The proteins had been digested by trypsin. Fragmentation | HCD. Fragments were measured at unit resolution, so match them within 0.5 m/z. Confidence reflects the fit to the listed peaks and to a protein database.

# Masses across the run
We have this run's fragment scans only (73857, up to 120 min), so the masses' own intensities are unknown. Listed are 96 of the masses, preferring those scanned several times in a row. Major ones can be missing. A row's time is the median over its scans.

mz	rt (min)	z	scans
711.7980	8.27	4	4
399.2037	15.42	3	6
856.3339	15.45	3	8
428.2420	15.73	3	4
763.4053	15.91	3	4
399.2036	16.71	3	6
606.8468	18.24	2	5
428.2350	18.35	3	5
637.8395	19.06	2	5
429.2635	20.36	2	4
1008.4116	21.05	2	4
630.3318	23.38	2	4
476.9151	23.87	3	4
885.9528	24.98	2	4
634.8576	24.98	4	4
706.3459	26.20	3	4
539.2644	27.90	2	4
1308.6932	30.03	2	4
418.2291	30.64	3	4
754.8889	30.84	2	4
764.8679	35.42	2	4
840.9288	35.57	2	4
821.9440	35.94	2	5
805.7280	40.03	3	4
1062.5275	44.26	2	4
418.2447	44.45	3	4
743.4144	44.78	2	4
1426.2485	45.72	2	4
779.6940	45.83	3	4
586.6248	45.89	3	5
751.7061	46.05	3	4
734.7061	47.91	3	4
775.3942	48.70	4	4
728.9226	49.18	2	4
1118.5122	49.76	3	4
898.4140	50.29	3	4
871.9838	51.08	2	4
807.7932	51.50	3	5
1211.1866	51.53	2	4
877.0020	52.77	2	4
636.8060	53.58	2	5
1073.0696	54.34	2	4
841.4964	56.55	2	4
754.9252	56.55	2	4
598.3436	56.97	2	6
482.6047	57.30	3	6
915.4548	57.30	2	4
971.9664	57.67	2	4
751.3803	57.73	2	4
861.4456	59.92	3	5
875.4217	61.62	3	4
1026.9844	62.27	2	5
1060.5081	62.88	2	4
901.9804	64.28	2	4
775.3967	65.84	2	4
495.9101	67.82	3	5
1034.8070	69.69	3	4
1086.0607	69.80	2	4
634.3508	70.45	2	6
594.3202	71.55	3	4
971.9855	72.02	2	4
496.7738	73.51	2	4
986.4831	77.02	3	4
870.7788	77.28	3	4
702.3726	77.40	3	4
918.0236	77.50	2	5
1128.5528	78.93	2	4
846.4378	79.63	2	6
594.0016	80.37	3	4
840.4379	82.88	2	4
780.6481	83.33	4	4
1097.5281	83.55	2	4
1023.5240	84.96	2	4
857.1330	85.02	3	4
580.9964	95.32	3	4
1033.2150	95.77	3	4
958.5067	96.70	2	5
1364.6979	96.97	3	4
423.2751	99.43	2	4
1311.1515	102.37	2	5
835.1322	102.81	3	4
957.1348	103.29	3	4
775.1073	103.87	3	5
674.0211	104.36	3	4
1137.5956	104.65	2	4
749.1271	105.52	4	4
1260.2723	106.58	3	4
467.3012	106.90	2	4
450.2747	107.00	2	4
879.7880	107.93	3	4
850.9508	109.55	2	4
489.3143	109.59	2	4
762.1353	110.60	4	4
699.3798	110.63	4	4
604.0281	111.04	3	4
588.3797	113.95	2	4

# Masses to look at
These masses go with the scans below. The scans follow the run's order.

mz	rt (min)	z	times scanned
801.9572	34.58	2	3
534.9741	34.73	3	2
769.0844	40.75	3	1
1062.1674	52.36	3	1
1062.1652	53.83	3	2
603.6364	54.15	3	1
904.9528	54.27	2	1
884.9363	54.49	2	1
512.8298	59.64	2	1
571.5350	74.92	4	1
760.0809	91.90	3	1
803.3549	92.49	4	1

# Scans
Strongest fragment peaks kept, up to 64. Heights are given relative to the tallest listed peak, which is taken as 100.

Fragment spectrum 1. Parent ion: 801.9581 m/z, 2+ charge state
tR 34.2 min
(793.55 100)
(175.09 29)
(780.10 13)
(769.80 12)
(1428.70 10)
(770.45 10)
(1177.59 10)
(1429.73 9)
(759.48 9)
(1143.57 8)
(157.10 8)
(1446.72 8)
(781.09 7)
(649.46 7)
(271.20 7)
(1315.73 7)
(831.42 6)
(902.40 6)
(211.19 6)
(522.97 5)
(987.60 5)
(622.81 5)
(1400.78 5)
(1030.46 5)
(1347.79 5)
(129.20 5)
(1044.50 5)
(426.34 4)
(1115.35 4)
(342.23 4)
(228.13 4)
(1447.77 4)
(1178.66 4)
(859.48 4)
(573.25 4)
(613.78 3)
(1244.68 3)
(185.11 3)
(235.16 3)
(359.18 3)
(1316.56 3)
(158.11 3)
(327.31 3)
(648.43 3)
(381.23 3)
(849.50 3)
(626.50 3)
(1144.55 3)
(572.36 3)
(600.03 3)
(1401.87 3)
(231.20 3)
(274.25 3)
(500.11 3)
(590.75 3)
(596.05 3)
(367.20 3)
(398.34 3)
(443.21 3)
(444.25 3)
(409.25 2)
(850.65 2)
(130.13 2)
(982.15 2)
Ion assignments: 175.09 is y1+ | 359.18 is y3+ | 902.40 is y9+ | 1030.46 is y10+ | 1177.59 is y11+ | 1347.79 is y13+ | 1446.72 is y14+ | 327.31 is b3+ | 426.34 is b4+ | 573.25 is b5+ | 859.48 is b8+ | 987.60 is b9+ | 1044.50 is b10+ | 1143.57 is b11+ | 1244.68 is b12+ | 1315.73 is b13+ | 1428.70 is b14+ | 157.10 is y1-H2O+ | 271.20 is y2-NH3+ | 342.23 is y3-NH3+ | 409.25 is b4-NH3+ | 129.20 is a1+ | 228.13 is a2+ | 398.34 is a4+ | 1400.78 is a14+ | 1144.55 is b11+ iso1 | 1178.66 is y11+ iso1 | 1316.56 is b13+ iso1 | 1429.73 is b14+ iso1 | 1447.77 is y14+ iso1
Proposed peptide: RVAVFQASQGVTALR, 0.99

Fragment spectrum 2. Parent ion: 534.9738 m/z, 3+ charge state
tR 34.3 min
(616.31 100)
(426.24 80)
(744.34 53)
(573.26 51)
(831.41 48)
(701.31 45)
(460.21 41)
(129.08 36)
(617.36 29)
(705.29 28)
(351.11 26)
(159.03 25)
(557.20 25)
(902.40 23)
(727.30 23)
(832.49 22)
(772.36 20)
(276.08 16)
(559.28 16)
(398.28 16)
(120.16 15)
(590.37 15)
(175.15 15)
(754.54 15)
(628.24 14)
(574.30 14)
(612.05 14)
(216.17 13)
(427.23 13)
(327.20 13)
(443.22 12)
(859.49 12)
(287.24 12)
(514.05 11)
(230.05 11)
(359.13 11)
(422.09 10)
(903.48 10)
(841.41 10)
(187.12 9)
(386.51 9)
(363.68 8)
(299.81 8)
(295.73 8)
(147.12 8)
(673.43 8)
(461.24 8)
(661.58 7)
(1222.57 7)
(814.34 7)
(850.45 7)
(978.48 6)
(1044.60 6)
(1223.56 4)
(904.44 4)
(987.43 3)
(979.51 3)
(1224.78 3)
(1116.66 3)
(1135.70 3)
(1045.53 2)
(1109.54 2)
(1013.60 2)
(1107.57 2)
Same neutral mass as scan 1, at another charge and at about the same time. The peaks in common include scan 1's b4+, b5+, b8+, b9+, b10+, y1+, y3+ and y9+.
Ion assignments: 175.15 is y1+ | 359.13 is y3+ | 460.21 is y4+ | 559.28 is y5+ | 616.31 is y6+ | 744.34 is y7+ | 831.41 is y8+ | 902.40 is y9+ | 327.20 is b3+ | 426.24 is b4+ | 573.26 is b5+ | 287.24 is b5++ | 701.31 is b6+ | 351.11 is b6++ | 772.36 is b7+ | 386.51 is b7++ | 859.49 is b8+ | 987.43 is b9+ | 1044.60 is b10+ | 727.30 is y7-NH3+ | 363.68 is y7-H2O++ | 814.34 is y8-NH3+ | 841.41 is b8-H2O+ | 129.08 is a1+ | 673.43 is a6+ | 427.23 is b4+ iso1 | 461.24 is y4+ iso1 | 574.30 is b5+ iso1 | 617.36 is y6+ iso1 | 832.49 is y8+ iso1 | 903.48 is y9+ iso1 | 1045.53 is b10+ iso1
Proposed peptide: RVAVFQASQGVTALR, 0.99

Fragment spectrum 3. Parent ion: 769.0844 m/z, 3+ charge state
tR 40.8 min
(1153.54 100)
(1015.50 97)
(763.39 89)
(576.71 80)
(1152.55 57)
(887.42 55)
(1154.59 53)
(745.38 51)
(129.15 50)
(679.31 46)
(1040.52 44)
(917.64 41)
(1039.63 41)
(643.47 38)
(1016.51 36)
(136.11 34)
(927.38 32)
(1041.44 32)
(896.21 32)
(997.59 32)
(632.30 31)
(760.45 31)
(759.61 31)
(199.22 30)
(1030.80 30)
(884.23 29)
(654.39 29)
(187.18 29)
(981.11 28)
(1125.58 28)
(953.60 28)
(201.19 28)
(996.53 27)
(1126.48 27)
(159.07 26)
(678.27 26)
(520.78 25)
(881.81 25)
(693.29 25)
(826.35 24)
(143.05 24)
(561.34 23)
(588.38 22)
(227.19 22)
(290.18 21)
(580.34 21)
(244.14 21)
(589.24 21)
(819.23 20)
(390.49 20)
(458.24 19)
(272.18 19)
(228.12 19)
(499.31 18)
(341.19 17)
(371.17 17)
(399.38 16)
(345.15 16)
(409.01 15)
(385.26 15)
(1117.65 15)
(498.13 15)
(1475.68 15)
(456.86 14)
Ion assignments: 345.15 is y3+ | 458.24 is y4+ | 887.42 is y8+ | 1015.50 is y9+ | 1152.55 is y10+ | 576.71 is y10++ | 896.21 is y16++ | 1117.65 is y20++ | 745.38 is y20+++ | 143.05 is b2+ | 272.18 is b3+ | 927.38 is b9+ | 1040.52 is b10+ | 520.78 is b10++ | 1153.54 is b11+ | 981.11 is b18++ | 1030.80 is b19++ | 498.13 is b5-NH3+ | 244.14 is a3+ | 654.39 is b18+++ or y6-NH3+ | 1016.51 is y9+ iso1 | 1041.44 is b10+ iso1 | 1154.59 is b11+ iso1
Proposed peptide: AAESRPAPFLIHQESNVIVRA, 0.99

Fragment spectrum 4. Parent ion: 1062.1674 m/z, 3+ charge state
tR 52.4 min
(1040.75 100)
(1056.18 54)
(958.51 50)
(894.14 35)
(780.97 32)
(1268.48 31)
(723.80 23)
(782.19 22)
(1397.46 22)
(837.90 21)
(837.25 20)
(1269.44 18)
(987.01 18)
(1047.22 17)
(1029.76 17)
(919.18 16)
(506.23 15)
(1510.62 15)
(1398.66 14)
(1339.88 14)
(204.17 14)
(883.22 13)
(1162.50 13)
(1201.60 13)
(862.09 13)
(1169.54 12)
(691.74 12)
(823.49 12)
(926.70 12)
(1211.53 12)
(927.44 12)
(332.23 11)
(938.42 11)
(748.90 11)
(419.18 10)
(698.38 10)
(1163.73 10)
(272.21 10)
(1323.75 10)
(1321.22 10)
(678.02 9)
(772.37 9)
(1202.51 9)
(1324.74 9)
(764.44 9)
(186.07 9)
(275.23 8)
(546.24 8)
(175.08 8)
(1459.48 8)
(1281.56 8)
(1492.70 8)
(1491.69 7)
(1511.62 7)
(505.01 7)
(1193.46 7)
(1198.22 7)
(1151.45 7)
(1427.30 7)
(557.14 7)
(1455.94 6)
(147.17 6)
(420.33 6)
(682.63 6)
Ion assignments: 147.17 is y1+ | 204.17 is y2+ | 275.23 is y3+ | 332.23 is y4+ | 419.18 is y5+ | 506.23 is y6+ | 1211.53 is y12+ | 1268.48 is y13+ | 1397.46 is y14+ | 1510.62 is y15+ | 938.42 is y18++ | 546.24 is b4+ | 723.80 is b11++ | 780.97 is b12++ | 894.14 is b14++ | 958.51 is b15++ | 987.01 is b16++ | 1201.60 is b20++ | 1339.88 is b22++ | 186.07 is y2-H2O+ | 1193.46 is y12-H2O+ | 1492.70 is y15-H2O+ | 1281.56 is a10+ | 837.25 is b13++ or y23+++ | 1056.18 is precursor-H2O+++ | 1269.44 is y13+ iso1 | 1398.66 is y14+ iso1 | 1511.62 is y15+ iso1
Proposed peptide: M(ox)RLEKEIETYHNLLEGGQEDFESSGAGK selected as M+1, 0.85

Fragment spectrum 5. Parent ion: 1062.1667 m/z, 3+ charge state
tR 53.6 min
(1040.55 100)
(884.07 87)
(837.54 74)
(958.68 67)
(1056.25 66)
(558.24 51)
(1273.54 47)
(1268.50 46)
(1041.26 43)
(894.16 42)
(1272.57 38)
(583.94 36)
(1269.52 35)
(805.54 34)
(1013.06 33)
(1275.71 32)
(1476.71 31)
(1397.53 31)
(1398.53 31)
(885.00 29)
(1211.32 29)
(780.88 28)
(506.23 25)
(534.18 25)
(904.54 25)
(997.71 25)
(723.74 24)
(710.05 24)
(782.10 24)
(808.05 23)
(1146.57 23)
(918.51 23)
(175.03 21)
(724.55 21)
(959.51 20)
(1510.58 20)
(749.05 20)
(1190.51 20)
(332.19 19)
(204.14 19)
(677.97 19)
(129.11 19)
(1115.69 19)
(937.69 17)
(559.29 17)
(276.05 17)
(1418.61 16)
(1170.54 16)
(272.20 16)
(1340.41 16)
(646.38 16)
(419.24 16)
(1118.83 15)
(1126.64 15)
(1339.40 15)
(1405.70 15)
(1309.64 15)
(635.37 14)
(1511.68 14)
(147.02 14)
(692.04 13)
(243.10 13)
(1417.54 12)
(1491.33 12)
Ion assignments: 147.02 is y1+ | 204.14 is y2+ | 332.19 is y4+ | 419.24 is y5+ | 506.23 is y6+ | 635.37 is y7+ | 1211.32 is y12+ | 1268.50 is y13+ | 1397.53 is y14+ | 1510.58 is y15+ | 1146.57 is b9+ | 1309.64 is b10+ | 723.74 is b11++ | 780.88 is b12++ | 894.16 is b14++ | 958.68 is b15++ | 1339.40 is b22++ | 129.11 is y1-H2O+ | 276.05 is a2+ | 646.38 is a5+ or b10-H2O++ | 837.54 is b13++ or y23+++ | 1013.06 is y27+++ or b27+++ | 1269.52 is y13+ iso1 | 1398.53 is y14+ iso1 | 1511.68 is y15+ iso1
Proposed peptide: M(ox)RLEKEIETYHNLLEGGQEDFESSGAGK selected as M+1, 0.85; M(ox)RLEKEIETYHNLLEGGQ(deam)EDFESSGAGK, 0.05

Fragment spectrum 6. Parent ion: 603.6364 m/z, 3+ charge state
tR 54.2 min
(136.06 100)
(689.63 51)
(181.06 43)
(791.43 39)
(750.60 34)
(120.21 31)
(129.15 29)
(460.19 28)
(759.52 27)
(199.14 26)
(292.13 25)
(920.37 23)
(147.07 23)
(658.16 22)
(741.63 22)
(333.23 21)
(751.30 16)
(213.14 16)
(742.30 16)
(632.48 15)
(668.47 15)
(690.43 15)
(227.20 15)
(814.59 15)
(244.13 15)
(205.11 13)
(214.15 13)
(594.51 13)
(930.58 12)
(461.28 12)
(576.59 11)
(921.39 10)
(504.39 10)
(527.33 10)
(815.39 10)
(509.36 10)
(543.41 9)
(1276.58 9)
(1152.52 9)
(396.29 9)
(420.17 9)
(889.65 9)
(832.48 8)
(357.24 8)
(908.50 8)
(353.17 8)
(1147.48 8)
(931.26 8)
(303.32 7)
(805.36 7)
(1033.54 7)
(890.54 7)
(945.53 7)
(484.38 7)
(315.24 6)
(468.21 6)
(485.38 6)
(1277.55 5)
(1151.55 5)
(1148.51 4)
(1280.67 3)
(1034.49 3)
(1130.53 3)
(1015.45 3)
Ion assignments: 147.07 is y1+ | 333.23 is y2+ | 791.43 is y6+ | 396.29 is y6++ | 920.37 is y7+ | 1033.54 is y8+ | 1147.48 is y9+ | 1276.58 is y10+ | 759.52 is y12++ | 292.13 is b2+ | 420.17 is b3+ | 129.15 is y1-H2O+ | 315.24 is y2-H2O+ | 1015.45 is y8-H2O+ | 1130.53 is y9-NH3+ | 750.60 is y12-H2O++ | 814.59 is y13-H2O++ | 136.06 is Imm-Y | 921.39 is y7+ iso1 | 1034.49 is y8+ iso1 | 1148.51 is y9+ iso1 | 1277.55 is y10+ iso1
Proposed peptide: YQQLENLESGWKWK, 0.99

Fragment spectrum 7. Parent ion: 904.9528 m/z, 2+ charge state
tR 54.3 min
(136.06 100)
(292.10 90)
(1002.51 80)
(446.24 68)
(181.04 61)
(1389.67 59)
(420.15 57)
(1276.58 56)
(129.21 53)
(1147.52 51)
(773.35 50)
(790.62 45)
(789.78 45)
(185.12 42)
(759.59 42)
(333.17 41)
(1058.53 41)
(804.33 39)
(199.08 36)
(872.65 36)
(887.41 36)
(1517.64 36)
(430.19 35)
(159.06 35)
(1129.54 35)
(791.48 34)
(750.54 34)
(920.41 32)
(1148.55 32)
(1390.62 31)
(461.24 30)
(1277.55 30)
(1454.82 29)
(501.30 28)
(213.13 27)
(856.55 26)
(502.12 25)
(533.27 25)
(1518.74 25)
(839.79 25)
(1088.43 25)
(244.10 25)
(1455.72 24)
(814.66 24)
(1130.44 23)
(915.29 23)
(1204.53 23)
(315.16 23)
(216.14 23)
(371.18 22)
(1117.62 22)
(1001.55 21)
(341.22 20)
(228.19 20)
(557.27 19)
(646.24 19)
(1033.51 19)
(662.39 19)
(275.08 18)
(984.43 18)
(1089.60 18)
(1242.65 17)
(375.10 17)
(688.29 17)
The same neutral mass as scan 6, at another charge and at about the same time. The peaks in common include scan 6's b2+, b3+, y2+, y7+, y8+, y9+, y10+ and y12++.
Ion assignments: 333.17 is y2+ | 461.24 is y3+ | 920.41 is y7+ | 1033.51 is y8+ | 1147.52 is y9+ | 1276.58 is y10+ | 1389.67 is y11+ | 1517.64 is y12+ | 759.59 is y12++ | 292.10 is b2+ | 420.15 is b3+ | 533.27 is b4+ | 662.39 is b5+ | 315.16 is y2-H2O+ | 275.08 is b2-NH3+ | 1088.43 is b9-NH3+ | 159.06 is Imm-W | 1089.60 is b9-NH3+ iso1 | 1148.55 is y9+ iso1 | 1277.55 is y10+ iso1 | 1390.62 is y11+ iso1 | 1518.74 is y12+ iso1
Proposed peptide: YQQLENLESGWKWK, 0.99

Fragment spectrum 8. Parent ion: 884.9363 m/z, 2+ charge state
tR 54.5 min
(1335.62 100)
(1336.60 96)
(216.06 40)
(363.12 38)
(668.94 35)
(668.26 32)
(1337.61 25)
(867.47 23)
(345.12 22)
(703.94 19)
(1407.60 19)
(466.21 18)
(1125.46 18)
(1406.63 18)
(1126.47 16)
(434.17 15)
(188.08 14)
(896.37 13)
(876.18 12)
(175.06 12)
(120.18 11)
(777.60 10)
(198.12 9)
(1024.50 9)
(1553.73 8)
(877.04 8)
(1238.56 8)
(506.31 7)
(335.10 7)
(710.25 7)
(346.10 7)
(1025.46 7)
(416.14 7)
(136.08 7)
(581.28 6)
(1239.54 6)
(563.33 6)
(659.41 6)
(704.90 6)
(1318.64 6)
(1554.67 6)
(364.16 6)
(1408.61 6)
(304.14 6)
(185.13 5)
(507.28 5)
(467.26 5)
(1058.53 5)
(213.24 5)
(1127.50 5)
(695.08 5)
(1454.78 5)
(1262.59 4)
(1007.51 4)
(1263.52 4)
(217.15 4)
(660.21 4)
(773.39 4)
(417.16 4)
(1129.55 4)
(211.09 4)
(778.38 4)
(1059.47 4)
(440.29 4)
Ion assignments: 175.06 is y1+ | 466.21 is y3+ | 581.28 is y4+ | 710.25 is y5+ | 896.37 is y6+ | 1024.50 is y7+ | 1125.46 is y8+ | 1238.56 is y9+ | 1335.62 is y10+ | 668.26 is y10++ | 1406.63 is y11+ | 703.94 is y11++ | 1553.73 is y12+ | 777.60 is y12++ | 216.06 is b2+ | 363.12 is b3+ | 434.17 is b4+ | 1059.47 is b9+ | 1007.51 is y7-NH3+ | 1318.64 is y10-NH3+ | 659.41 is y10-H2O++ | 198.12 is b2-H2O+ | 345.12 is b3-H2O+ | 416.14 is b4-H2O+ | 188.08 is a2+ | 335.10 is a3+ | 876.18 is precursor-H2O++ | 120.18 is Imm-F | 136.08 is Imm-Y | 364.16 is b3+ iso1 | 467.26 is y3+ iso1 | 1025.46 is y7+ iso1 | 1126.47 is y8+ iso1 | 1239.54 is y9+ iso1 | 1336.60 is y10+ iso1 | 1407.60 is y11+ iso1 | 1554.67 is y12+ iso1
Proposed peptide: NTFAPLTQWEDKYR, 0.99

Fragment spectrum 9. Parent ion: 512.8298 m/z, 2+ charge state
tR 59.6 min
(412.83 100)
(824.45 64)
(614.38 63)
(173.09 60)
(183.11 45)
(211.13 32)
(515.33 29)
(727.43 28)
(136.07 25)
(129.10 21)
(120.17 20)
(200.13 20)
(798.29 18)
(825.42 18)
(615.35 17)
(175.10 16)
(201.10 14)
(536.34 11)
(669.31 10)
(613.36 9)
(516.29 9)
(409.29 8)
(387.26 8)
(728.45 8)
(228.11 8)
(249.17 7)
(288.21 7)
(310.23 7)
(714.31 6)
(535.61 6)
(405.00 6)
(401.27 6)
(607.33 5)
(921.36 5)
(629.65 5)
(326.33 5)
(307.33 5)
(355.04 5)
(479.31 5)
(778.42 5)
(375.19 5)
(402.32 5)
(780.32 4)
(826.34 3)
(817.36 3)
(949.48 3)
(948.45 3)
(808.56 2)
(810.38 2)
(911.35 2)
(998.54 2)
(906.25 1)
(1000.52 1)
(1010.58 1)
Ion assignments: 175.10 is y1+ | 288.21 is y2+ | 387.26 is y3+ | 515.33 is y4+ | 614.38 is y5+ | 727.43 is y6+ | 824.45 is y7+ | 412.83 is y7++ | 201.10 is b2+ | 183.11 is b2-H2O+ | 173.09 is a2+ | 516.29 is y4+ iso1 | 615.35 is y5+ iso1 | 728.45 is y6+ iso1 | 825.42 is y7+ iso1
Proposed peptide: SIPIVQVLR, 0.99

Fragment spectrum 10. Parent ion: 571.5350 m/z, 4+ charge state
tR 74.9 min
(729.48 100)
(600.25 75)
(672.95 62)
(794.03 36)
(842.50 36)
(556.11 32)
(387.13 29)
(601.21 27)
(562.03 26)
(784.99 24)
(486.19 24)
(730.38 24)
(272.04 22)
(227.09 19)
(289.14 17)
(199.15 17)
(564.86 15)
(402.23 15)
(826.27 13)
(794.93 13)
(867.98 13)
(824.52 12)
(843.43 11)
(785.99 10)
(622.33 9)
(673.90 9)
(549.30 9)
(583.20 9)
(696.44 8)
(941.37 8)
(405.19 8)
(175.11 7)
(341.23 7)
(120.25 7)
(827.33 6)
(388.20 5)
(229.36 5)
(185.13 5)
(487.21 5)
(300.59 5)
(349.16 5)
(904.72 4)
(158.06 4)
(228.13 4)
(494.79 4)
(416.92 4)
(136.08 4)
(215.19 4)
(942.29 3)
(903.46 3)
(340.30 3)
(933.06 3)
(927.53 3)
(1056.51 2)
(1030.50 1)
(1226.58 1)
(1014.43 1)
Ion assignments: 175.11 is y1+ | 289.14 is y3+ | 402.23 is y4+ | 549.30 is y5+ | 696.44 is y6+ | 564.86 is y9++ | 622.33 is y10++ | 672.95 is y11++ | 729.48 is y12++ | 794.03 is y13++ | 842.50 is y14++ | 562.03 is y14+++ | 272.04 is b2+ | 387.13 is b3+ | 486.19 is b4+ | 600.25 is b5+ | 300.59 is b5++ | 826.27 is b7+ | 867.98 is b14++ | 941.37 is b15++ | 158.06 is y1-NH3+ | 784.99 is y13-H2O++ | 583.20 is b5-NH3+ | 388.20 is b3+ iso1 | 487.21 is b4+ iso1 | 601.21 is b5+ iso1 | 827.33 is b7+ iso1
Proposed peptide: RN(deam)DVNPEITDRFEFFIGGR, 0.90

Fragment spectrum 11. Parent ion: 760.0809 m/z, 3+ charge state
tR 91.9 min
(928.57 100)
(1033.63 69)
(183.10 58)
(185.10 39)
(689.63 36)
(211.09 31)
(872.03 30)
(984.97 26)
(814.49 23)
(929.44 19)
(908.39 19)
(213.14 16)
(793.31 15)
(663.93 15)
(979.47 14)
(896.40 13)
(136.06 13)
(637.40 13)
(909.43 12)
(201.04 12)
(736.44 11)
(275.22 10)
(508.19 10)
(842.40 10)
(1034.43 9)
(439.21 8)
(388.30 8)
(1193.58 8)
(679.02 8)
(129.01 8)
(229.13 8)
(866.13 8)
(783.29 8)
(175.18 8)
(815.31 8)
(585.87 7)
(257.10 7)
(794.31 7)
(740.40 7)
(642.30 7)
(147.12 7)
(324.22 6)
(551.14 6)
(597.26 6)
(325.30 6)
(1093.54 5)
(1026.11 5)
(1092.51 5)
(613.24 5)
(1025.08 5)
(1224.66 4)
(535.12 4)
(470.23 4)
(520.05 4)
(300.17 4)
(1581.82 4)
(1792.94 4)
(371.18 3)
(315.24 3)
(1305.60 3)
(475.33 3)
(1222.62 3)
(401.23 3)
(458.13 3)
Ion assignments: 147.12 is y1+ | 275.22 is y2+ | 388.30 is y3+ | 551.14 is y4+ | 842.40 is y6+ | 663.93 is y10++ | 814.49 is y12++ | 872.03 is y13++ | 928.57 is y14++ | 984.97 is y15++ | 1033.63 is y16++ | 689.63 is y16+++ | 213.14 is b2+ | 1222.62 is b10+ | 129.01 is y1-H2O+ | 257.10 is y2-H2O+ | 371.18 is y3-NH3+ | 1305.60 is b11-H2O+ | 1581.82 is b13-H2O+ | 185.10 is a2+ | 136.06 is Imm-Y
Proposed peptide: VLPIIDWDNRTIYQYLQK, 0.99

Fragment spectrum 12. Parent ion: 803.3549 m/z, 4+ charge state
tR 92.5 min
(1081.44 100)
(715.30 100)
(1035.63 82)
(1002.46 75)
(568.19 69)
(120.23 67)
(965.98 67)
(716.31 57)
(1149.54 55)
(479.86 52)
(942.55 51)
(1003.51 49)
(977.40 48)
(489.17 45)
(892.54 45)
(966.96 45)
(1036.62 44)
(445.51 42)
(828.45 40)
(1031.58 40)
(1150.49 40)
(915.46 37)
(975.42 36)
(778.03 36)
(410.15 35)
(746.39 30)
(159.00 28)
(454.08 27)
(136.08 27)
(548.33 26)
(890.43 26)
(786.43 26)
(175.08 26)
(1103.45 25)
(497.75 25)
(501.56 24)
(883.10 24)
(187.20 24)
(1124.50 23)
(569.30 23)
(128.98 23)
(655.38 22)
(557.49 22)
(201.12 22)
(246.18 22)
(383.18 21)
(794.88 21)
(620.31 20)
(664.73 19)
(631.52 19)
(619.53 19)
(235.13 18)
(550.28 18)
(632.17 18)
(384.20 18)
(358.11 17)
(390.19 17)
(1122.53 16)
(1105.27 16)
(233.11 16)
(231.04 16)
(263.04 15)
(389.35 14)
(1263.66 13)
Ion assignments: 175.08 is y1+ | 246.18 is y2+ | 383.18 is y3+ | 568.19 is y5+ | 715.30 is y6+ | 358.11 is y6++ | 828.45 is y7+ | 915.46 is y8+ | 1002.46 is y9+ | 1149.54 is y10+ | 942.55 is y16++ | 1035.63 is y18++ | 390.19 is b7++ | 454.08 is b8++ | 497.75 is b9++ | 664.73 is b12++ | 786.43 is b14++ | 1031.58 is b18++ | 1105.27 is b19++ | 1124.50 is b10-NH3+ | 965.98 is b17-H2O++ | 550.28 is b4+ or y5-H2O+ | 120.23 is Imm-F | 569.30 is y5+ iso1 | 716.31 is y6+ iso1 | 1003.51 is y9+ iso1 | 1150.49 is y10+ iso1
Proposed peptide: QFHHGDGQSFN(deam)AEDFDDIFSSIFGQHAR, 0.85

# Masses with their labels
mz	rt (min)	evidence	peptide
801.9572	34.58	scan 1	RVAVFQASQGVTALR
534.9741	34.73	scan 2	RVAVFQASQGVTALR
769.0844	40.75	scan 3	AAESRPAPFLIHQESNVIVRA
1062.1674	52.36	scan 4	M(ox)RLEKEIETYHNLLEGGQEDFESSGAGK selected as M+1
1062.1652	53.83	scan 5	M(ox)RLEKEIETYHNLLEGGQEDFESSGAGK selected as M+1
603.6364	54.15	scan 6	YQQLENLESGWKWK
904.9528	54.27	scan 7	YQQLENLESGWKWK
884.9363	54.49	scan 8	NTFAPLTQWEDKYR
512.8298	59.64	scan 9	SIPIVQVLR
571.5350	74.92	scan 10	RN(deam)DVNPEITDRFEFFIGGR
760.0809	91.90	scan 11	VLPIIDWDNRTIYQYLQK
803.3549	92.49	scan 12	QFHHGDGQSFN(deam)AEDFDDIFSSIFGQHAR